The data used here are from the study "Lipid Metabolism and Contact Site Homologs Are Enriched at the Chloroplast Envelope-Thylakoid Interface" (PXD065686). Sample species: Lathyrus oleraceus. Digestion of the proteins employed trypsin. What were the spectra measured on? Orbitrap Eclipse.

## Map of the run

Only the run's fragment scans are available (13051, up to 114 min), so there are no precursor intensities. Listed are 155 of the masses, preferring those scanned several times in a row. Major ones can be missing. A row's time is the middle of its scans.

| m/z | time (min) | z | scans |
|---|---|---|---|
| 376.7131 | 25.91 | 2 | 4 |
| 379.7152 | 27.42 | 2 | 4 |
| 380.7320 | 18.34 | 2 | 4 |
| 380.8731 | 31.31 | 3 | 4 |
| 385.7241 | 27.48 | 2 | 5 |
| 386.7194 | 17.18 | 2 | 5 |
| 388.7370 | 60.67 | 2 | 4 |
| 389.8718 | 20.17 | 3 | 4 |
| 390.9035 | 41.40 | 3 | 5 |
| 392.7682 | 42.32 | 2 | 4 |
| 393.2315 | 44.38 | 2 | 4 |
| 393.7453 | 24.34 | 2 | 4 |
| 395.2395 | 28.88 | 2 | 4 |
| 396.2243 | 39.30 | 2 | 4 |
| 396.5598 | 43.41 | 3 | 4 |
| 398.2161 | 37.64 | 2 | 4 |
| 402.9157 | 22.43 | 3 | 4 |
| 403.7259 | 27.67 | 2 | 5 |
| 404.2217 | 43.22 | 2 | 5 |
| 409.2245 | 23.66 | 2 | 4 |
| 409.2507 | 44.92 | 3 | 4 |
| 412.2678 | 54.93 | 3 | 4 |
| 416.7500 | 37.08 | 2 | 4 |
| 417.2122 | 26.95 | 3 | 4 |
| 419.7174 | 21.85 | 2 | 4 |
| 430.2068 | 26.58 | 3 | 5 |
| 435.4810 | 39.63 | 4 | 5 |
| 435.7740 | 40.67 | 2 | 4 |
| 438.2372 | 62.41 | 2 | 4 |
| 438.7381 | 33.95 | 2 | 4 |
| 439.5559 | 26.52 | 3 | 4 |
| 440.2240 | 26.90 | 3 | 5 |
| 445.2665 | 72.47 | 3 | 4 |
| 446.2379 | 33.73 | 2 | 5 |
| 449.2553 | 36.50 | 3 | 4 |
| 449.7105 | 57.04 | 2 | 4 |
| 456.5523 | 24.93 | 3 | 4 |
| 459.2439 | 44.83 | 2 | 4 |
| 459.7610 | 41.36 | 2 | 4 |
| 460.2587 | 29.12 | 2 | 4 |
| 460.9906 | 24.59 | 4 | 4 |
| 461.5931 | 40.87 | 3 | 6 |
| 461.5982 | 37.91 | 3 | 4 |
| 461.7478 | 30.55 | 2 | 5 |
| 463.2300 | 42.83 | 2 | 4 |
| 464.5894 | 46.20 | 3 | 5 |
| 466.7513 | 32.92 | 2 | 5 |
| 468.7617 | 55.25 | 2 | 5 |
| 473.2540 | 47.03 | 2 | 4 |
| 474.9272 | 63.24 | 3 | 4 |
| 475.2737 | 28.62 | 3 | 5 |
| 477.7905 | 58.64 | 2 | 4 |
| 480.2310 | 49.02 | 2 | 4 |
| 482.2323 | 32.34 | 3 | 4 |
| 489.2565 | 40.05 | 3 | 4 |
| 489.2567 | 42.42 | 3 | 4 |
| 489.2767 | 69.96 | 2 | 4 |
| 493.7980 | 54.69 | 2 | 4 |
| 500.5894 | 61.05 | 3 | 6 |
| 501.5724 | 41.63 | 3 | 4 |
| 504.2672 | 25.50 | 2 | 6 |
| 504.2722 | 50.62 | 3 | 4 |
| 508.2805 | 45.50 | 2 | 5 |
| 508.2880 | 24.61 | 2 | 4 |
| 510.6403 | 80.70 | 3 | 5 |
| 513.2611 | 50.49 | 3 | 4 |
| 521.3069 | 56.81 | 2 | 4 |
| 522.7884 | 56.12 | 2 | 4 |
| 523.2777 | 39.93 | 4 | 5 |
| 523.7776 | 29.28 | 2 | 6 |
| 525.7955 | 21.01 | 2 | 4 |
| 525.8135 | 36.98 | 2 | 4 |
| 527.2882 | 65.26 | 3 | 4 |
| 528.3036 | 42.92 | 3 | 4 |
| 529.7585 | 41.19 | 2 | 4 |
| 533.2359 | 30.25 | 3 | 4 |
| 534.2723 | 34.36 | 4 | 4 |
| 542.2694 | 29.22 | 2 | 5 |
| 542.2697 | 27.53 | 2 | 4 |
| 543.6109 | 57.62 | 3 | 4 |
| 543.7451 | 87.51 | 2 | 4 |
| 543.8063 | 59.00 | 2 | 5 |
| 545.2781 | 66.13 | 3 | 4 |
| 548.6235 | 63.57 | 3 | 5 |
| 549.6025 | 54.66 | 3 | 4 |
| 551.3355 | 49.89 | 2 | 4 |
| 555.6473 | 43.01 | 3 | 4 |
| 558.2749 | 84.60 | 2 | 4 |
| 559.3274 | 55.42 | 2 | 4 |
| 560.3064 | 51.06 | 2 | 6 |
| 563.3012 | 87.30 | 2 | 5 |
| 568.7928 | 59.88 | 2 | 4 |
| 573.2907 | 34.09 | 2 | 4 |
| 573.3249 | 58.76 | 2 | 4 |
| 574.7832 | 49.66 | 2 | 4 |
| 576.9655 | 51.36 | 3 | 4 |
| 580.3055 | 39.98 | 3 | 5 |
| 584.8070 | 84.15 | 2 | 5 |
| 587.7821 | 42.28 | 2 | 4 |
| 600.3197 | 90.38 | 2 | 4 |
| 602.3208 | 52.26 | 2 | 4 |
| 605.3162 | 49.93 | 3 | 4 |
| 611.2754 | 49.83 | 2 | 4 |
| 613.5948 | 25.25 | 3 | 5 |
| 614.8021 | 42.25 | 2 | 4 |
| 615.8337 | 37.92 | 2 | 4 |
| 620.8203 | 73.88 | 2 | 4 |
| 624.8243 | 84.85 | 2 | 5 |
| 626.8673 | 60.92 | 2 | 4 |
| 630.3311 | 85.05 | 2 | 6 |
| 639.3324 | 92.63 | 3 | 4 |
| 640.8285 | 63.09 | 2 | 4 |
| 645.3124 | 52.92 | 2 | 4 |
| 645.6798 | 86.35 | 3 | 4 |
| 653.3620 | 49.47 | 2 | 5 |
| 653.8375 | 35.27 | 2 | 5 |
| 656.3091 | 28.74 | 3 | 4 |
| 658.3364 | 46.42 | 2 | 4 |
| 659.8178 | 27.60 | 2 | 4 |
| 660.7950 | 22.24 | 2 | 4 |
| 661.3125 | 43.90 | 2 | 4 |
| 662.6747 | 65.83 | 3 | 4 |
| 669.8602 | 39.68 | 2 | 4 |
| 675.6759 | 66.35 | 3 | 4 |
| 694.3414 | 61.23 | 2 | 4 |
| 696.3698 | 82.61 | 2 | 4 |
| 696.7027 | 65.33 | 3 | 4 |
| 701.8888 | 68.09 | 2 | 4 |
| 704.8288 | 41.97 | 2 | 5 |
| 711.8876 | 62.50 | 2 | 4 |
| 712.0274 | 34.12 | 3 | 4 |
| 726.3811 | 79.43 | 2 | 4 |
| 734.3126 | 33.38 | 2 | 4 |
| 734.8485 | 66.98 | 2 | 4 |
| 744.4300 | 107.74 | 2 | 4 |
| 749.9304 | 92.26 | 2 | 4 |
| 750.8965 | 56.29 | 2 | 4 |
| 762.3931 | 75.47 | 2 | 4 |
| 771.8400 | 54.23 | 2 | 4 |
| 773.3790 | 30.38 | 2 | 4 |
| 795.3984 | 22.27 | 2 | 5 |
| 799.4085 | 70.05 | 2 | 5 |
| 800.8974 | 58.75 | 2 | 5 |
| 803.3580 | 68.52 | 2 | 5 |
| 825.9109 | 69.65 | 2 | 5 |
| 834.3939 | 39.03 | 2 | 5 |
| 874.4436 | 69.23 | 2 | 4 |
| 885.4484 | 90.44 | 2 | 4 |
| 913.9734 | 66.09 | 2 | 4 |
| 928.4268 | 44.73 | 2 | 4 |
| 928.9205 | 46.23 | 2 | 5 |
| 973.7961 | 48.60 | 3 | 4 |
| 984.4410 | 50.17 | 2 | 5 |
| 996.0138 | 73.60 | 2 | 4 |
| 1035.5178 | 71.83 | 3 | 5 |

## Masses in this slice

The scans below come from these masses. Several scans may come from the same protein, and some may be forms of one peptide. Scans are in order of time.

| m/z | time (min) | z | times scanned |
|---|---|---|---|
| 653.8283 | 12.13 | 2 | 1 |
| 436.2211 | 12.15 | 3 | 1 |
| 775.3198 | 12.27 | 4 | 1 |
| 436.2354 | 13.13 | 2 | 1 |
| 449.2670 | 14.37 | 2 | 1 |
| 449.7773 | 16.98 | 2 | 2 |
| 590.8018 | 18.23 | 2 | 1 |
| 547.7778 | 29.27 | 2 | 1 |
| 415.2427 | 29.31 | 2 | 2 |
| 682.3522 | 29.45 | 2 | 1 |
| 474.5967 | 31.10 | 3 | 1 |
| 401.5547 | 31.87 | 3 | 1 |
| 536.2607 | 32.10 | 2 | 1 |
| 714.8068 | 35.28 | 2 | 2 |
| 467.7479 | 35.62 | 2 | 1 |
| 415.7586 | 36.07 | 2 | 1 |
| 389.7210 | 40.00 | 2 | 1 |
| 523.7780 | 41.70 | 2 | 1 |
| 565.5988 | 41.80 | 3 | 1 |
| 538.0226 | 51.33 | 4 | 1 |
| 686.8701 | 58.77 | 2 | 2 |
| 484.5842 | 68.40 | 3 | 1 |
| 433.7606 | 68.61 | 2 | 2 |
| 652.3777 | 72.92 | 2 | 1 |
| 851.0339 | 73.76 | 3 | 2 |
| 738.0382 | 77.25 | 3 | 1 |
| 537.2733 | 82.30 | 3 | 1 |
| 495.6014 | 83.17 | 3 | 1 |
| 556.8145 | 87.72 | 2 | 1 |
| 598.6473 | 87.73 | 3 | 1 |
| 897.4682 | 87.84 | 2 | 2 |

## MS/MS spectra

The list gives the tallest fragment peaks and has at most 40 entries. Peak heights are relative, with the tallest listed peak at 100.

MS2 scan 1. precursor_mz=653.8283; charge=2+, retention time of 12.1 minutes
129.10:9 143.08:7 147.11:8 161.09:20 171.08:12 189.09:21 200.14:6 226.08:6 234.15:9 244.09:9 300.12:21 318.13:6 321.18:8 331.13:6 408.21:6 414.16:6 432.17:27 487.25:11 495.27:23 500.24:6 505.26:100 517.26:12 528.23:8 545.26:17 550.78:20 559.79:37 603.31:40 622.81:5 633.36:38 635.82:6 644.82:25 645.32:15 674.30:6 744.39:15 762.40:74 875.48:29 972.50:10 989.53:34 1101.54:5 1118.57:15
Labelled peaks:
y1	147.11
y2	234.15
y3	321.18
y4	408.21
y5	505.26
y6	633.36
y7	762.40
y8	875.48
y9	989.53
y9^2	495.27
y10	1118.57
y10^2	559.79
y11^2	603.31
b2	189.09
b3	318.13
b4	432.17
b5	545.26
b6	674.30
y1-H2O	129.10
y5-H2O	487.25
y7-H2O	744.39
y9-NH3	972.50
y10-NH3	1101.54
y10-H2O^2	550.78
b2-H2O	171.08
b3-H2O	300.12
b4-H2O	414.16
b5-NH3	528.23
a2	161.09
a5	517.26
p-H2O^2	644.82
p-NH3^2	645.32
internal EN-H2O	226.08
internal EN	244.09
internal SEN	331.13
Putative IDs:
1. TSENIEKPSSSK (99%)

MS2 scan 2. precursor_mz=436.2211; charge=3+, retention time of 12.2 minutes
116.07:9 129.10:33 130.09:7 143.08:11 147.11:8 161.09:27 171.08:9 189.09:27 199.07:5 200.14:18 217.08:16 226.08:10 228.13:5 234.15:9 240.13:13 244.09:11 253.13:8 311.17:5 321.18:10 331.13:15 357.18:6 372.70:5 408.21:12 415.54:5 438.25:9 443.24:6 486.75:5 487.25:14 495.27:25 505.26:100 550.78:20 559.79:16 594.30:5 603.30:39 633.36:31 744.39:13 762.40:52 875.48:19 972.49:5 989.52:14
Same neutral mass as scan 1, at another charge and at about the same time. Recurring here: scan 1's y5, y6, y7, y8, y9, y9^2, y10^2 and y11^2.
Labelled peaks:
y1	147.11
y2	234.15
y3	321.18
y3^2	161.09
y4	408.21
y5	505.26
y5^2	253.13
y6	633.36
y7	762.40
y8	875.48
y8^2	438.25
y9	989.52
y9^2	495.27
y10^2	559.79
y11^2	603.30
b2	189.09
y1-H2O	129.10
y1-NH3	130.09
y5-H2O	487.25
y7-H2O	744.39
y7-H2O^2	372.70
y9-NH3^2	486.75
y10-H2O^2	550.78
y11-H2O^2	594.30
b2-H2O	171.08
internal SE-H2O	199.07
internal NI-CO	200.14
internal SE	217.08
internal EN-H2O	226.08
internal NI	228.13
internal EN	244.09
internal SEN	331.13
internal ENI	357.18
Putative IDs:
1. TSENIEKPSSSK (99%)

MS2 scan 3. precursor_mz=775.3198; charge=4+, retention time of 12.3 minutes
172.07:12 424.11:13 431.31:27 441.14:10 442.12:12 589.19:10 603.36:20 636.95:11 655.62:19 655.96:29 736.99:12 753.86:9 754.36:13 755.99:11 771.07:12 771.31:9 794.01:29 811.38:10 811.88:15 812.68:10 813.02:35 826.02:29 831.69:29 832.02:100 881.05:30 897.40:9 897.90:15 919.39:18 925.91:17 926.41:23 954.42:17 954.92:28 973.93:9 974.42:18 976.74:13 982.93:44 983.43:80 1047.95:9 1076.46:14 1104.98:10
Labelled peaks: none
Putative IDs: unassigned

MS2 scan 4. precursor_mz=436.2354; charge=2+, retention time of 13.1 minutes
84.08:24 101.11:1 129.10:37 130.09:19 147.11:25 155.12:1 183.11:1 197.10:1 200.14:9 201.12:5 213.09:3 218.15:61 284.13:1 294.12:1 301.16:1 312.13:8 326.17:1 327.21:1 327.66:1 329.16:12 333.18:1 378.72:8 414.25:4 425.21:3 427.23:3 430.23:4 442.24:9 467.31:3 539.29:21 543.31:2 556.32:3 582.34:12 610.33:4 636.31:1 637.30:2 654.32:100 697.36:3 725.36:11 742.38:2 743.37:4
Labelled peaks:
y1	147.11
y2	218.15
y3	333.18
y4	430.23
y5	543.31
y7^2	378.72
b3	329.16
b4	442.24
b5	539.29
b6	654.32
b6^2	327.66
b7	725.36
y1-H2O	129.10
y1-NH3	130.09
y2-H2O	200.14
y2-NH3	201.12
b3-NH3	312.13
b4-NH3	425.21
b6-H2O	636.31
b6-NH3	637.30
a3	301.16
a4	414.25
a7	697.36
p-H2O^2	427.23
internal PD	213.09
internal PDA	284.13
internal LPD	326.17
internal GRL	327.21
imm. K-NH3	84.08
imm. K	101.11
Putative IDs:
1. DGRLPDAK (99%)

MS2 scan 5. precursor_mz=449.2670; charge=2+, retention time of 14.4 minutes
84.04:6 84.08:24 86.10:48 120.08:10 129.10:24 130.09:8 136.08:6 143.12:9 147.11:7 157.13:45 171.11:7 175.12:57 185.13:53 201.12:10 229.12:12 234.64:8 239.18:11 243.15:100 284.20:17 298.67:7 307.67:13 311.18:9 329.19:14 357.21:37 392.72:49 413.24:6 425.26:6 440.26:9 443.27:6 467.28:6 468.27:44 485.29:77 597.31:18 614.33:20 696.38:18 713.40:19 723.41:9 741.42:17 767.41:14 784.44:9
Labelled peaks:
y1	175.12
y4	485.29
y4^2	243.15
y5	614.33
y5^2	307.67
y6	713.40
y6^2	357.21
y7	784.44
y7^2	392.72
b2	185.13
b3	284.20
b4	413.24
b7	723.41
y4-H2O	467.28
y4-NH3	468.27
y4-NH3^2	234.64
y5-NH3	597.31
y5-H2O^2	298.67
y6-NH3	696.38
y7-NH3	767.41
a2	157.13
p-H2O^2	440.26
internal AV-CO	143.12
internal AV	171.11
internal VE-CO	201.12
internal VE	229.12
internal PGR	311.18
imm. E-H2O	84.04
imm. L/I	86.10
Putative IDs:
1. LAVEPGRR (99%)

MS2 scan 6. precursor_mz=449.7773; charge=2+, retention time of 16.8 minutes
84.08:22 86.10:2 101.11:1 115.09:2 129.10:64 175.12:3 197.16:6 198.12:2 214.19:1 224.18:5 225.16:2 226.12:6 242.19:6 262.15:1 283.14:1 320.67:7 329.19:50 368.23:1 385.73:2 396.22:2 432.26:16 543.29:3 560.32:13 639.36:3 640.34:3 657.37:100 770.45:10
Labelled peaks:
y1	175.12
y2	262.15
y4	432.26
y5	560.32
y6	657.37
y6^2	329.19
y7	770.45
y7^2	385.73
b2	242.19
y5-NH3	543.29
y6-H2O	639.36
y6-NH3	640.34
y6-NH3^2	320.67
b2-H2O	224.18
b2-NH3	225.16
a1	101.11
a2	214.19
internal PQ-CO	198.12
internal PQ	226.12
internal PQG	283.14
internal LPQG	396.22
imm. K-NH3	84.08
imm. L/I	86.10
Putative IDs:
1. KLPQGLSR (99%)

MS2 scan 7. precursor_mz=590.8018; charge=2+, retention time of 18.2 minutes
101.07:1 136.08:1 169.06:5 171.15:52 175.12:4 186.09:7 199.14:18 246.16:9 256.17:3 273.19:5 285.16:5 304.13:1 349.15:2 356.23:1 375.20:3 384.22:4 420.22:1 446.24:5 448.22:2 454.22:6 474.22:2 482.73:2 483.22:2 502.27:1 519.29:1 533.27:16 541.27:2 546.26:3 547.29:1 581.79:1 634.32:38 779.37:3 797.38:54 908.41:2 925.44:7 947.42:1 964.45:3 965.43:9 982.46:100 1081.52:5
Labelled peaks:
y1	175.12
y2	246.16
y3	375.20
y4	446.24
y5	533.27
y6	634.32
y7	797.38
y8	925.44
y9	982.46
y10	1081.52
y10^2	541.27
b2	199.14
b3	256.17
b4	384.22
b5	547.29
y7-H2O	779.37
y8-NH3	908.41
y8-H2O^2	454.22
y9-H2O	964.45
y9-NH3	965.43
y9-H2O^2	482.73
y9-NH3^2	483.22
a2	171.15
a4	356.23
a5	519.29
p-H2O^2	581.79
internal GQ	186.09
internal VGQ	285.16
internal GQY	349.15
internal VGQY	448.22
imm. Q	101.07
imm. Y	136.08
Putative IDs:
1. VVGQYTSAEAR (99%)

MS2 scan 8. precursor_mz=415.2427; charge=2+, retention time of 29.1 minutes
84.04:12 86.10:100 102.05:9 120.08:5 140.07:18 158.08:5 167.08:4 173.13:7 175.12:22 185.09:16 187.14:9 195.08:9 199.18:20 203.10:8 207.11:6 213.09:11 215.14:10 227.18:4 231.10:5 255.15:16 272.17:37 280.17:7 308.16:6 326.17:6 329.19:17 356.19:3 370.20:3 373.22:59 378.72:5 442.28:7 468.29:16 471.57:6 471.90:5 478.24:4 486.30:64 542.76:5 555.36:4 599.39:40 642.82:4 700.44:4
Labelled peaks:
y1	175.12
y2	272.17
y3	373.22
y4	486.30
y5	599.39
y6	700.44
b2	231.10
y2-NH3	255.15
y3-NH3	356.19
y4-H2O	468.29
b2-H2O	213.09
b3-H2O	326.17
a1	102.05
a2	203.10
internal TL-CO	187.14
internal LL-CO	199.18
internal TL	215.14
internal LL	227.18
imm. E-H2O	84.04
imm. L/I	86.10
Putative IDs:
1. ETLLTPR (99%)

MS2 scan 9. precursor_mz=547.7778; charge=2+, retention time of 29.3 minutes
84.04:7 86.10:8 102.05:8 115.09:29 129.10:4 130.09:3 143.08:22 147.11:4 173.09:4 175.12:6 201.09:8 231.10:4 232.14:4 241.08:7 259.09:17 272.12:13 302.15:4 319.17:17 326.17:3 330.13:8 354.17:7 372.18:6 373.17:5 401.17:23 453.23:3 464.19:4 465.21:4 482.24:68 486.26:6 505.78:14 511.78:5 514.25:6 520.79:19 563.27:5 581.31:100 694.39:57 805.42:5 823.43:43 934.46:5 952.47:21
Labelled peaks:
y1	175.12
y2	232.14
y3	319.17
y4	482.24
y5	581.31
y6	694.39
y7	823.43
y8	952.47
b2	143.08
b3	272.12
b4	401.17
b5	514.25
y3-NH3	302.15
y4-NH3	465.21
y7-H2O	805.42
y8-H2O	934.46
a2	115.09
a4	373.17
a5	486.26
internal AE-CO	173.09
internal AE	201.09
internal EE-CO	231.10
internal EE-H2O	241.08
internal EE	259.09
internal AEE	330.13
internal EEI-H2O	354.17
internal EEI	372.18
imm. E-H2O	84.04
imm. L/I	86.10
imm. E	102.05
Putative IDs:
1. AAEEIVYSGR (99%)

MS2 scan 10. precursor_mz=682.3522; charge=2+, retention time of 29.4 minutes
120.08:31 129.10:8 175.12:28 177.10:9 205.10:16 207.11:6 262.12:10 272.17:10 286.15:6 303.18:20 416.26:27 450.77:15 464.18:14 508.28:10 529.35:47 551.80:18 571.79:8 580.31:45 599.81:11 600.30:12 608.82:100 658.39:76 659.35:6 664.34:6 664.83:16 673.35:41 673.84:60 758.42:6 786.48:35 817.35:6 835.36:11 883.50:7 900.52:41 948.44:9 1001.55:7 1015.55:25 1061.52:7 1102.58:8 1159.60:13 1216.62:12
Labelled peaks:
y1	175.12
y2	303.18
y3	416.26
y4	529.35
y5	658.39
y6	786.48
y7	900.52
y7^2	450.77
y8	1015.55
y8^2	508.28
y9	1102.58
y9^2	551.80
y10	1159.60
y10^2	580.31
y11	1216.62
y11^2	608.82
b2	205.10
b3	262.12
b5	464.18
b8	835.36
b9	948.44
b10	1061.52
y2-NH3	286.15
y7-NH3	883.50
y10-NH3^2	571.79
y11-H2O^2	599.81
y11-NH3^2	600.30
b8-H2O	817.35
a2	177.10
p-H2O^2	673.35
p-NH3^2	673.84
imm. F	120.08
Putative IDs:
1. FGGSDNKELLQR (99%)

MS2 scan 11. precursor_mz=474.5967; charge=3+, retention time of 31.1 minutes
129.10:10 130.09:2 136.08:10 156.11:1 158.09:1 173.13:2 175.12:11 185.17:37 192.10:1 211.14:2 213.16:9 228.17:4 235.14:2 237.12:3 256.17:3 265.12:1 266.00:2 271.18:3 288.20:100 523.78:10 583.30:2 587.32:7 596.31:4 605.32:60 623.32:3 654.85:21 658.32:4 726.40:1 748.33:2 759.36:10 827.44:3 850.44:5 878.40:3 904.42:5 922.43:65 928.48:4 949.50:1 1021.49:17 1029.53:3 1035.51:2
Labelled peaks:
y1	175.12
y2	288.20
y5	587.32
y9^2	523.78
y10^2	605.32
y11^2	654.85
b2	213.16
y1-NH3	158.09
y2-NH3	271.18
y4-NH3^2	237.12
y6-NH3	726.40
y7-NH3	827.44
y8-NH3	928.48
y9-NH3	1029.53
y10-H2O^2	596.31
a2	185.17
internal YT	265.12
imm. Y	136.08
Putative IDs:
1. IVYTTTRPSDIR (99%)

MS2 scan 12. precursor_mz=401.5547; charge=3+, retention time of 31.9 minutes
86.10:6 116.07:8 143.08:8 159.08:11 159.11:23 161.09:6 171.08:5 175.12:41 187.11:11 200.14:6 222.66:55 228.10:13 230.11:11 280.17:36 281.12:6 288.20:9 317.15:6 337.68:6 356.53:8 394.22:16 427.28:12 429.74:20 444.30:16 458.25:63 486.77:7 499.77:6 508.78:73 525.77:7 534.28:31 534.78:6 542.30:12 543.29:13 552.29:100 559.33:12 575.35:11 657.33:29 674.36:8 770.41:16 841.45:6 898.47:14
Labelled peaks:
y1	175.12
y3	444.30
y3^2	222.66
y4	559.33
y4^2	280.17
y5	674.36
y5^2	337.68
y6^2	394.22
y7^2	429.74
y8^2	458.25
y9^2	508.78
y10^2	552.29
b2	187.11
y3-NH3	427.28
y4-NH3	542.30
y5-NH3	657.33
y6-NH3	770.41
y7-NH3	841.45
y8-NH3	898.47
y9-H2O^2	499.77
y10-H2O^2	543.29
a2	159.11
internal TG	159.08
internal TGA	230.11
internal STGA	317.15
imm. L/I	86.10
Putative IDs:
1. VSTGALDDIRR (99%)

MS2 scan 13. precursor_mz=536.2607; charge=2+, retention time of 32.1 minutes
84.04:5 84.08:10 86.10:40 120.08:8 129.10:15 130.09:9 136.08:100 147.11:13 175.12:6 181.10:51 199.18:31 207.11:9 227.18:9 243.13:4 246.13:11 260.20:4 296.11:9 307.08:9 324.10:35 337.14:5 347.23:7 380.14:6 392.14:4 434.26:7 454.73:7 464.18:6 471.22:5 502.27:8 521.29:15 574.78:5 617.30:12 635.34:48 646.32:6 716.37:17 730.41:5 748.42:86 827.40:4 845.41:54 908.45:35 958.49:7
Labelled peaks:
y1	147.11
y2	260.20
y3	347.23
y4	434.26
y5	521.29
y6	635.34
y7	748.42
y8	908.45
y8^2	454.73
b2	324.10
y1-H2O	129.10
y1-NH3	130.09
y7-H2O	730.41
a2	296.11
imm. K-NH3	84.08
imm. L/I	86.10
imm. Y	136.08
Putative IDs:
1. YC[+57.0215]INSSSLK (99%)

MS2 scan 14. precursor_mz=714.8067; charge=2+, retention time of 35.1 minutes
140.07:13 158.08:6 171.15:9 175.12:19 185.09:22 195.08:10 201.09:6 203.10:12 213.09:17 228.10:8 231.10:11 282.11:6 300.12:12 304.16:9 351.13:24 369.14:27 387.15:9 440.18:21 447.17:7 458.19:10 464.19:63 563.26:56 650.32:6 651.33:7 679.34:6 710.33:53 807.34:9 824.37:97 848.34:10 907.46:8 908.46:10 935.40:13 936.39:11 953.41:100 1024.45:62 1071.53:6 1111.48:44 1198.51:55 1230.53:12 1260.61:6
Labelled peaks:
y1	175.12
y2	304.16
y3	464.19
y4	563.26
y5	710.33
y6	824.37
y7	953.41
y8	1024.45
y9	1111.48
y10	1198.51
b2	231.10
y3-NH3	447.17
y6-NH3	807.34
y7-H2O	935.40
y7-NH3	936.39
b2-H2O	213.09
b3-H2O	300.12
b4-H2O	387.15
b5-H2O	458.19
b8-H2O	848.34
a2	203.10
internal AE	201.09
Putative IDs:
1. ETSSAENFVC[+57.0215]ER (99%)

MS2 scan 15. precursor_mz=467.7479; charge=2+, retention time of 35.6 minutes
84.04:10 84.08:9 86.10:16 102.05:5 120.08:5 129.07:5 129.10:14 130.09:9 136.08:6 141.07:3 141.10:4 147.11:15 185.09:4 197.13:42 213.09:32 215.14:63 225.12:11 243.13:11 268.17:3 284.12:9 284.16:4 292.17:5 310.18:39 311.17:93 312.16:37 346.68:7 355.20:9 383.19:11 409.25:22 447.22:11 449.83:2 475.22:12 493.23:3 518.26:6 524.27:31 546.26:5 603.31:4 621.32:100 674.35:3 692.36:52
Labelled peaks:
y1	147.11
y2	310.18
y3	409.25
y4	524.27
y5	621.32
y5^2	311.17
y6	692.36
y6^2	346.68
b2	243.13
y1-H2O	129.10
y1-NH3	130.09
y2-H2O	292.17
y5-H2O	603.31
y6-H2O	674.35
b2-H2O	225.12
a1	102.05
a2	215.14
internal PD-CO	185.09
internal PD	213.09
internal APD	284.12
internal PDV	312.16
internal APDV	383.19
internal PDVY	475.22
imm. E-H2O	84.04
imm. K-NH3	84.08
imm. L/I	86.10
imm. Y	136.08
Putative IDs:
1. ELAPDVYK (99%)

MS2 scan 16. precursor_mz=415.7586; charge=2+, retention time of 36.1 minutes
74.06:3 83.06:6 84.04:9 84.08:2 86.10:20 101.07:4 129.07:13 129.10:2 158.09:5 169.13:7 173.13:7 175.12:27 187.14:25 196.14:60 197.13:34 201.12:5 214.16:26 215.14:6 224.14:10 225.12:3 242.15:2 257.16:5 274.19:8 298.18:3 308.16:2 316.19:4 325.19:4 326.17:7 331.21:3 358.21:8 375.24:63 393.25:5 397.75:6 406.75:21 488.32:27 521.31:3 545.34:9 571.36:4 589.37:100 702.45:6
Labelled peaks:
y1	175.12
y2	274.19
y3	375.24
y4	488.32
y5	589.37
y6	702.45
b2	242.15
y1-NH3	158.09
y2-NH3	257.16
y3-NH3	358.21
y5-H2O	571.36
b2-H2O	224.14
b2-NH3	225.12
b3-H2O	325.19
b3-NH3	326.17
a1	101.07
a2	214.16
p-H2O^2	406.75
internal TV-CO	173.13
internal IT-CO	187.14
internal IT-H2O	197.13
internal TV	201.12
internal IT	215.14
internal TIT-H2O	298.18
internal TIT	316.19
imm. T	74.06
imm. Q-NH3	84.04
imm. L/I	86.10
Putative IDs:
1. QITITVR (99%)

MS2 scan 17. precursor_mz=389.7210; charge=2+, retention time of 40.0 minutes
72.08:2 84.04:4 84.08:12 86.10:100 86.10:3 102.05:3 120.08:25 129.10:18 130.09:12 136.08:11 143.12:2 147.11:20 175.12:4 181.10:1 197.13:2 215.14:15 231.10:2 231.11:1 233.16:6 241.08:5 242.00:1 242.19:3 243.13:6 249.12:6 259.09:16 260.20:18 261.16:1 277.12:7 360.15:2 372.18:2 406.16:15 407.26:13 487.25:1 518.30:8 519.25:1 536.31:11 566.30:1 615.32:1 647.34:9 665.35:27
Labelled peaks: none
Putative IDs: unidentified

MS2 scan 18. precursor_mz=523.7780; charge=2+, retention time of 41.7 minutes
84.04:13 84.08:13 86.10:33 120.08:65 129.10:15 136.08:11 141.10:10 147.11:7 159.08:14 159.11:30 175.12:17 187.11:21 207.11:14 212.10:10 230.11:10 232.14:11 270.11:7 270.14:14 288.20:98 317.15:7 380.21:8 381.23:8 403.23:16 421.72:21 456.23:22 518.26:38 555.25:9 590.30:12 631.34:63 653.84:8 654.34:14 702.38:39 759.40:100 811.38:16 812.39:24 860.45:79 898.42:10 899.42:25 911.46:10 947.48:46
Compared with scan 12, the neutral mass is about 156.10 Da lighter. The peaks in common include scan 12's b2 and y1. Shifted by that mass, divided by the ion's charge: that scan's y3 to 288.20 (y2 here), y4 to 403.23 (y3 here), y5 to 518.26 (y4 here), y8^2 to 380.21 (y7^2 here).
Labelled peaks:
y1	175.12
y2	288.20
y3	403.23
y4	518.26
y5	631.34
y6	702.38
y7	759.40
y7^2	380.21
y8	860.45
y9	947.48
b2	187.11
y8-H2O^2	421.72
b3-H2O	270.14
a2	159.11
internal TG	159.08
internal TGA-H2O	212.10
internal TGA	230.11
internal STGA	317.15
imm. L/I	86.10
Putative IDs:
1. VSTGALDDIR (99%)

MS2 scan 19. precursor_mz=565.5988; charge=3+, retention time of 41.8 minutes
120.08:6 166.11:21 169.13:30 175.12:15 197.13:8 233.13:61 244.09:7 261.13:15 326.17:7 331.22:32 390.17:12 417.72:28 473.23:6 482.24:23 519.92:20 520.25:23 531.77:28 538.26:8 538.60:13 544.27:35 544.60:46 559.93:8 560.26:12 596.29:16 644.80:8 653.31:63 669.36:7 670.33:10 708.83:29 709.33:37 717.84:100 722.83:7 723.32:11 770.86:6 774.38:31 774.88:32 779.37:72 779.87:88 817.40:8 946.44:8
Labelled peaks:
y1	175.12
y2	331.22
y2^2	166.11
y7^2	417.72
y8^2	482.24
y9^2	531.77
y10^2	596.29
y11^2	653.31
y12^2	717.84
y13^2	774.38
b2	261.13
b3	390.17
y6-NH3	670.33
y7-NH3	817.40
y8-NH3	946.44
y8-H2O^2	473.23
y11-NH3^2	644.80
y12-H2O^2	708.83
b2-CH4SO	197.13
b3-CH4SO	326.17
a2	233.13
p-CH4SO^3	544.27
p-NH3^3	559.93
internal EN	244.09
imm. F	120.08
p-CH4SO^3 13C	544.60
p-NH3^3 13C	560.26
y12-H2O^2 13C	709.33
y13^2 13C	774.88
Putative IDs:
1. M[+15.9949]LENEVEFGSPDRR (99%)

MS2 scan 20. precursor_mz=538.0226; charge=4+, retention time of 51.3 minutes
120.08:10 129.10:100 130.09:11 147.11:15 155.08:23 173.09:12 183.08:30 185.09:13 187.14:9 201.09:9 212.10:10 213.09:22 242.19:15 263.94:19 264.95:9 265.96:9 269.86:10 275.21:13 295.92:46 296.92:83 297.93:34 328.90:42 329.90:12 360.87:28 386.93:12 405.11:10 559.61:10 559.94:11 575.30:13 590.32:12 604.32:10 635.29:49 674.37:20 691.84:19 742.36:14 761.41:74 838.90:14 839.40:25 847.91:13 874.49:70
Labelled peaks: none
Putative IDs: unassigned

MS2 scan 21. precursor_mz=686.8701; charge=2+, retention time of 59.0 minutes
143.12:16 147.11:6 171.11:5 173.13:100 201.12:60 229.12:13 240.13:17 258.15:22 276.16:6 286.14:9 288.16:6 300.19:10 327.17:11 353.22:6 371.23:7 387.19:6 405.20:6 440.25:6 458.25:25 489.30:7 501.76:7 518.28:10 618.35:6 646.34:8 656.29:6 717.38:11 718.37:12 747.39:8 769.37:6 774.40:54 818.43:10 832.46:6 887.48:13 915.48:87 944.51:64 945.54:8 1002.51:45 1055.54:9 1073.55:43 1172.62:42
Labelled peaks:
y1	147.11
y2	276.16
y3	405.20
y4	518.28
y5	646.34
y6	717.38
y7	774.40
y8	887.48
y9	944.51
y10	1073.55
y11	1172.62
b2	201.12
b3	300.19
y2-H2O	258.15
y3-H2O	387.19
y10-H2O	1055.54
a2	173.13
internal VE	229.12
internal VEG	286.14
Putative IDs:
1. TVVEGLGAQLEEK (99%)
Likely interfering peptide: GLSLSPAEETQLK, charge 2, m/z 686.87; its peaks: b2 171.11, b4 371.23, y4 489.30, y5 618.35, y6 747.39, y7 818.43, y8 915.48, y9 1002.51

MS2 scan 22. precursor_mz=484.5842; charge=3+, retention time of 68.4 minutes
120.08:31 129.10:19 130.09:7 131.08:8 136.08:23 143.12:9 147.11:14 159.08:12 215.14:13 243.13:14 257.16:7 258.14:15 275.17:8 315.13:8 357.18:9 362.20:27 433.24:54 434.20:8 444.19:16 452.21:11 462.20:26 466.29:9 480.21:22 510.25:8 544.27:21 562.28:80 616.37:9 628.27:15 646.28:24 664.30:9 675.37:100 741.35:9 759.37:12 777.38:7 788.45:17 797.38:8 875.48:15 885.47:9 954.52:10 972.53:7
Labelled peaks:
y1	147.11
y2	275.17
y3	362.20
y4	433.24
y5	562.28
y6	675.37
y7	788.45
y8	875.48
y9	972.53
b2	159.08
b5	480.21
b7	664.30
b8	777.38
y1-H2O	129.10
y1-NH3	130.09
y2-H2O	257.16
y2-NH3	258.14
y5-H2O	544.27
y9-H2O	954.52
b4-H2O	315.13
b5-H2O	462.20
b7-H2O	646.28
b8-H2O	759.37
a2	131.08
a5	452.21
internal LE-CO	215.14
internal LE	243.13
imm. F	120.08
Putative IDs:
1. TGSSFPSILEASQK (99%)

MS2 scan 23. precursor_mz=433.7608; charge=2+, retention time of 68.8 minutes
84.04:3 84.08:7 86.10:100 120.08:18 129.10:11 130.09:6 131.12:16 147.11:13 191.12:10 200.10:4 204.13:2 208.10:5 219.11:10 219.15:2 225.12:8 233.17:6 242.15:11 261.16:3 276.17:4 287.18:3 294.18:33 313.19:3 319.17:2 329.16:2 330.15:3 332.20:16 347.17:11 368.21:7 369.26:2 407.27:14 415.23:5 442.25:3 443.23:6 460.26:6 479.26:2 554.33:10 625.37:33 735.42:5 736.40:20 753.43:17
Labelled peaks:
y1	147.11
y2	294.18
y3	407.27
y4	554.33
y5	625.37
y6	753.43
b2	242.15
b3	313.19
b4	460.26
y1-H2O	129.10
y1-NH3	130.09
y2-H2O	276.17
y6-NH3	736.40
b2-NH3	225.12
b4-H2O	442.25
b4-NH3	443.23
internal AF-CO	191.12
internal QA	200.10
internal AF	219.11
internal FL-CO	233.17
internal FL	261.16
internal AFL	332.20
internal QAF	347.17
internal AFLF	479.26
imm. Q-NH3	84.04
imm. K-NH3	84.08
imm. L/I	86.10
imm. F	120.08
Putative IDs:
1. IQAFLFK (99%)

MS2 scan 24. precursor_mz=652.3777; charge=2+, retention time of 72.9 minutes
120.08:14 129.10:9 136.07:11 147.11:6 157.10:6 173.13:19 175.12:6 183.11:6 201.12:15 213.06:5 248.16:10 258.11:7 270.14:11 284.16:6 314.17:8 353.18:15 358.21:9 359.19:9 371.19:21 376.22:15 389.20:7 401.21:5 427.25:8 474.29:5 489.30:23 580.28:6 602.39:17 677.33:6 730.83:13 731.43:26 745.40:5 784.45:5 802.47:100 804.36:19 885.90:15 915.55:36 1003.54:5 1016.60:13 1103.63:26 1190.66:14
Labelled peaks:
y1	147.11
y2	248.16
y3	376.22
y4	489.30
y5	602.39
y6	731.43
y7	802.47
y8	915.55
y9	1016.60
y10	1103.63
y11	1190.66
b2	201.12
b4	389.20
y1-H2O	129.10
y3-H2O	358.21
y3-NH3	359.19
y7-H2O	784.45
b2-H2O	183.11
b3-H2O	270.14
b4-H2O	371.19
a2	173.13
internal IAE	314.17
internal IAEI	427.25
Putative IDs:
1. LSSTIAEIIQTK (99%)

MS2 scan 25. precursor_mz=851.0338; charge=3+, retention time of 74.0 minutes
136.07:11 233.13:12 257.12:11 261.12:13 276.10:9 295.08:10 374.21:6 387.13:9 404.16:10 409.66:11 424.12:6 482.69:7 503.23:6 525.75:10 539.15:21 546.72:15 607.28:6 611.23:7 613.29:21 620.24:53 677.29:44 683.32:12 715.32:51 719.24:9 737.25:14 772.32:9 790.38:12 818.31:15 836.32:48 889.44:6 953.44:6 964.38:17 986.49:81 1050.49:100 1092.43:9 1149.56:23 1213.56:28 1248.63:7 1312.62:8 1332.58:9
Labelled peaks: none
Putative IDs: unassigned

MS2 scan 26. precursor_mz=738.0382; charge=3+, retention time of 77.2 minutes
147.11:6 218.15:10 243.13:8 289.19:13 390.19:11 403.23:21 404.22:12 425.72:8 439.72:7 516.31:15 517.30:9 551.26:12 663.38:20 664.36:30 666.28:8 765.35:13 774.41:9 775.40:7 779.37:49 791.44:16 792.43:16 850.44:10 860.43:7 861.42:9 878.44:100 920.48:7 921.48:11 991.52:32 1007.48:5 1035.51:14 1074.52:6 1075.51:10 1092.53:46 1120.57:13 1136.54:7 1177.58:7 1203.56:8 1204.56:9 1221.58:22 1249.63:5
Labelled peaks: none
Putative IDs: no peptide assigned
Seems to contain ions of: LGEHNIDVLEGNEQFINAAK, charge 3, m/z 737.71; its peaks: y1 147.11, y2 218.15, y3 289.19, y4 403.23, y5 516.31, b5 551.26, y6 663.38, b7 779.37, y7 791.44, b8 878.44, y8 920.48, b9 991.52, b10 1120.57, b11 1177.58

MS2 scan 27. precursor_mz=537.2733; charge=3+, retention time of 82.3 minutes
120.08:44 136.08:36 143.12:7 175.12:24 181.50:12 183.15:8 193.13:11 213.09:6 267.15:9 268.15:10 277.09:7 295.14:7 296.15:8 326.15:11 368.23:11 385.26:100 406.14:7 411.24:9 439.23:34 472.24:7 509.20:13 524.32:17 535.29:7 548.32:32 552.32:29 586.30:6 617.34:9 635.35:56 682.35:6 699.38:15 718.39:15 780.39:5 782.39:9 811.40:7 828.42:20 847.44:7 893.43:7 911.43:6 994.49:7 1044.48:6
Labelled peaks:
y1	175.12
y3	385.26
y3^2	193.13
y4	548.32
y5	635.35
y6	782.39
y7	911.43
y9^2	586.30
b4	439.23
b5	552.32
b6	699.38
b7	828.42
y3-NH3	368.23
y5-H2O	617.34
y6-CH4SO	718.39
y7-H2O	893.43
y8-CH4SO	994.49
b5-NH3	535.29
b6-NH3	682.35
b7-NH3	811.40
b9-H2O	1044.48
a2	183.15
a4	411.24
a5	524.32
internal EM[+15.9949]	277.09
internal PNN	326.15
imm. F	120.08
imm. Y	136.08
Putative IDs:
1. LPNNIFEM[+15.9949]SYPLR (99%)

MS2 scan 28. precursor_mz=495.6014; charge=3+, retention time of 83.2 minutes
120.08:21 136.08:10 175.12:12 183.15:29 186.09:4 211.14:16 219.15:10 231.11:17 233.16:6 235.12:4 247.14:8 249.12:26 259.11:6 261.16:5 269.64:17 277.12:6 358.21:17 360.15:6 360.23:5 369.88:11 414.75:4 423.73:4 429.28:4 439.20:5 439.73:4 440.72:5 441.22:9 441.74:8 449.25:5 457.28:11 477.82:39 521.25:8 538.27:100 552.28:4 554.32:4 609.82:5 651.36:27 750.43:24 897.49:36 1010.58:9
Labelled peaks:
y1	175.12
y3	441.22
y4	538.27
y4^2	269.64
y5	651.36
y6	750.43
y7	897.49
y7^2	449.25
y8	1010.58
y9^2	554.32
y9^3	369.88
b2	277.12
y4-NH3	521.25
b2-H2O	259.11
b3-H2O	360.15
a2	249.12
internal PL-CO	183.15
internal PL	211.14
internal FV-CO	219.15
internal LF-CO	233.16
internal PH	235.12
internal FV	247.14
internal LF	261.16
internal PLF	358.21
internal LFV	360.23
internal PLFV	457.28
imm. F	120.08
Putative IDs:
1. EFTPLFVIPHER (99%)

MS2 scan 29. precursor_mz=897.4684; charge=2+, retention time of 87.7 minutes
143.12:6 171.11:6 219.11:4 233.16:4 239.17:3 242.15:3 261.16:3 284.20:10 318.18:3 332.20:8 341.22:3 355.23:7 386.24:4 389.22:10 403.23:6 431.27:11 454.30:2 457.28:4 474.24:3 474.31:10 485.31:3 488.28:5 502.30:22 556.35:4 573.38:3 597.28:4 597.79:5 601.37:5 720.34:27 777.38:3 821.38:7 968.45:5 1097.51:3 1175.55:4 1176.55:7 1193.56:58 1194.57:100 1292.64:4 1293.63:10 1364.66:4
Labelled peaks:
y6	720.34
y7	821.38
y8	968.45
y11	1193.56
y11^2	597.28
y12	1292.64
b2	171.11
b3	284.20
b4	431.27
b5	502.30
b6	601.37
y11-H2O	1175.55
a2	143.12
a5	474.31
a6	573.38
internal FA	219.11
internal LF-CO	233.16
internal LF	261.16
internal FAV	318.18
internal LFA	332.20
y11^2 13C	597.79
Putative IDs:
1. AVLFAVPGAFTPTC[+57.0215]SQK (99%)

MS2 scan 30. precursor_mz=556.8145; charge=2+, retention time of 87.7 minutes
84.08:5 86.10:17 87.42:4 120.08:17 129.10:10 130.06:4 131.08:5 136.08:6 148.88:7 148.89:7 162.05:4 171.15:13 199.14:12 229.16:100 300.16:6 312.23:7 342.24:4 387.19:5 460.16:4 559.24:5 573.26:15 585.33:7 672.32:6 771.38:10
Labelled peaks:
y2	229.16
y3	342.24
b2	199.14
b3	312.23
b6	585.33
b8	771.38
a2	171.15
internal IAD	300.16
imm. L/I	86.10
Putative IDs:
1. VVIADSGELPL (99%)

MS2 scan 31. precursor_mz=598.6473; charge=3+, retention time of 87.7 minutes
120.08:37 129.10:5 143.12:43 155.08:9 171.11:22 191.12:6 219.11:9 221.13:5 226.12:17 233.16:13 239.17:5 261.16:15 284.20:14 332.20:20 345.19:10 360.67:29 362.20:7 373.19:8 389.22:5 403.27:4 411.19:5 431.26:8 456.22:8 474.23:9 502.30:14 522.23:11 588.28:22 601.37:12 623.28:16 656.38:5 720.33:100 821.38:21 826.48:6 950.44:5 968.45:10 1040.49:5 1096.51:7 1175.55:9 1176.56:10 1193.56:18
Same neutral mass as scan 29, in a different charge state and at about the same time. The peaks in common include that scan's b3, b4, b5, b6, y6, y7, y8 and y11.
Labelled peaks:
y3	362.20
y4	522.23
y5	623.28
y6	720.33
y6^2	360.67
y7	821.38
y7^2	411.19
y8	968.45
y10	1096.51
y11	1193.56
b2	171.11
b3	284.20
b4	431.26
b5	502.30
b6	601.37
b9	826.48
y1-H2O	129.10
y8-H2O	950.44
y11-H2O	1175.55
y11-H2O^2	588.28
a2	143.12
a4	403.27
internal PG	155.08
internal FA-CO	191.12
internal FA	219.11
internal PGA	226.12
internal LF-CO	233.16
internal LF	261.16
internal LFA	332.20
internal PGAF	373.19
internal PGAFT	474.23
imm. F	120.08
y11-H2O 13C	1176.56
Putative IDs:
1. AVLFAVPGAFTPTC[+57.0215]SQK (99%)

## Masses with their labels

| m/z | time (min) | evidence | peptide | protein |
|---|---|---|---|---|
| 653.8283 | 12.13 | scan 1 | TSENIEKPSSSK | Protein RETICULATA-RELATED 1, chloroplastic (A0A9D5ALS9) |
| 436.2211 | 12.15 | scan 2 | TSENIEKPSSSK | Protein RETICULATA-RELATED 1, chloroplastic (A0A9D5ALS9) |
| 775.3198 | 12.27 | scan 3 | unlabelled | - |
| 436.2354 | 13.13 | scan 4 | DGRLPDAK | L-ascorbate peroxidase (A0A9D4ZZP7) |
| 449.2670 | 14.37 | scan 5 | LAVEPGRR | Uncharacterized protein (A0A9D4W0K0) |
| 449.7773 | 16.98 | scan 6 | KLPQGLSR | Protein RETICULATA-RELATED 1, chloroplastic (A0A9D5ALS9) |
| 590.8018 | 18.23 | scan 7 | VVGQYTSAEAR | Thioredoxin-like protein HCF164, chloroplastic (A0A9D4YHQ4) |
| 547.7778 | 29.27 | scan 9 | AAEEIVYSGR | ATP-dependent zinc metalloprotease FTSH 7 (A0A9D5BFK3) |
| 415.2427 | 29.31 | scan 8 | ETLLTPR | magnesium-protoporphyrin IX monomethyl ester (oxidative) cyclase (A0A9D4XUV2) |
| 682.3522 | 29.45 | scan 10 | FGGSDNKELLQR | Chalcone isomerase domain-containing protein (A0A9D4XV48) |
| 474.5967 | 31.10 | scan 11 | IVYTTTRPSDIR | ATP-dependent zinc metalloprotease FTSH 7 (A0A9D5BFK3) |
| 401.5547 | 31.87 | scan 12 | VSTGALDDIRR | ATP-dependent zinc metalloprotease FTSH 7 (A0A9D5BFK3) |
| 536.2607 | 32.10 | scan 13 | YC[+57.0215]INSSSLK | Peptide-methionine (R)-S-oxide reductase (A0A9D4XFU9) |
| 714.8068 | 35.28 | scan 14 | ETSSAENFVC[+57.0215]ER | Thionin-like protein (A0A9D4VUF7) |
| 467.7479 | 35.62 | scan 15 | ELAPDVYK | Thioredoxin-like protein HCF164, chloroplastic (A0A9D4YHQ4) |
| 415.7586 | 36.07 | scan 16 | QITITVR | Transmembrane protein (A0A9D4WZ66) |
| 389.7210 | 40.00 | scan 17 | unlabelled | - |
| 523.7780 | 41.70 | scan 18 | VSTGALDDIR | ATP-dependent zinc metalloprotease FTSH 7 (A0A9D5BFK3) |
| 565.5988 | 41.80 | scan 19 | M[+15.9949]LENEVEFGSPDRR | ATP-dependent zinc metalloprotease FTSH 7 (A0A9D5BFK3) |
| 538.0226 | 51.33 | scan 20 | unlabelled | - |
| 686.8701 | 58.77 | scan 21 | TVVEGLGAQLEEK | ATP-dependent zinc metalloprotease FTSH 7 (A0A9D5BFK3) |
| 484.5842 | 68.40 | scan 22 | TGSSFPSILEASQK | Chalcone isomerase domain-containing protein (A0A9D4XV48) |
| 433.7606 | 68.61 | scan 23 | IQAFLFK | Protein RETICULATA-RELATED 1, chloroplastic (A0A9D5ALS9) |
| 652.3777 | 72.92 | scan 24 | LSSTIAEIIQTK | L-dopachrome isomerase (A0A9D5APV6) |
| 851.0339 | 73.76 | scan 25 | unlabelled | - |
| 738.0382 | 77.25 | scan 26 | unlabelled | - |
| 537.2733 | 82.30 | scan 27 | LPNNIFEM[+15.9949]SYPLR | Protein RETICULATA-RELATED 1, chloroplastic (A0A9D5ALS9) |
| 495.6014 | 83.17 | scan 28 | EFTPLFVIPHER | Photosynthetic NDH subunit of subcomplex B 1 (A0A9D4VZ51) |
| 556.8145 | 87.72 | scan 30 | VVIADSGELPL | Peptidyl-prolyl cis-trans isomerase (A0A9D4WVJ0) |
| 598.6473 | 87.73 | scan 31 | AVLFAVPGAFTPTC[+57.0215]SQK | Glutaredoxin-dependent peroxiredoxin (A0A9D5AXF8) |
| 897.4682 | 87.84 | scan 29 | AVLFAVPGAFTPTC[+57.0215]SQK | Glutaredoxin-dependent peroxiredoxin (A0A9D5AXF8) |

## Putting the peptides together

- Scans 1, 2, 6, 23 and 27: 4 peptides of Protein RETICULATA-RELATED 1, chloroplastic (KIW84_056920, A0A9D5ALS9). These scans cover residues 229-236, 321-333, 341-347 and 466-477 of its 526 residues.
- Scans 7 and 15: 2 peptides of Thioredoxin-like protein HCF164, chloroplastic (KIW84_024809, A0A9D4YHQ4). These scans cover residues 154-161 and 238-248 of its 260 residues.
- Scans 9, 11, 12, 18, 19 and 21: 6 peptides of ATP-dependent zinc metalloprotease FTSH 7 (KIW84_011674, A0A9D5BFK3). These scans cover residues 245-256, 262-275, 655-675 and 750-762 of its 801 residues.
- Scans 10 and 22: 2 peptides of Chalcone isomerase domain-containing protein (KIW84_032202, A0A9D4XV48). These scans cover residues 86-99 and 194-205 of its 281 residues.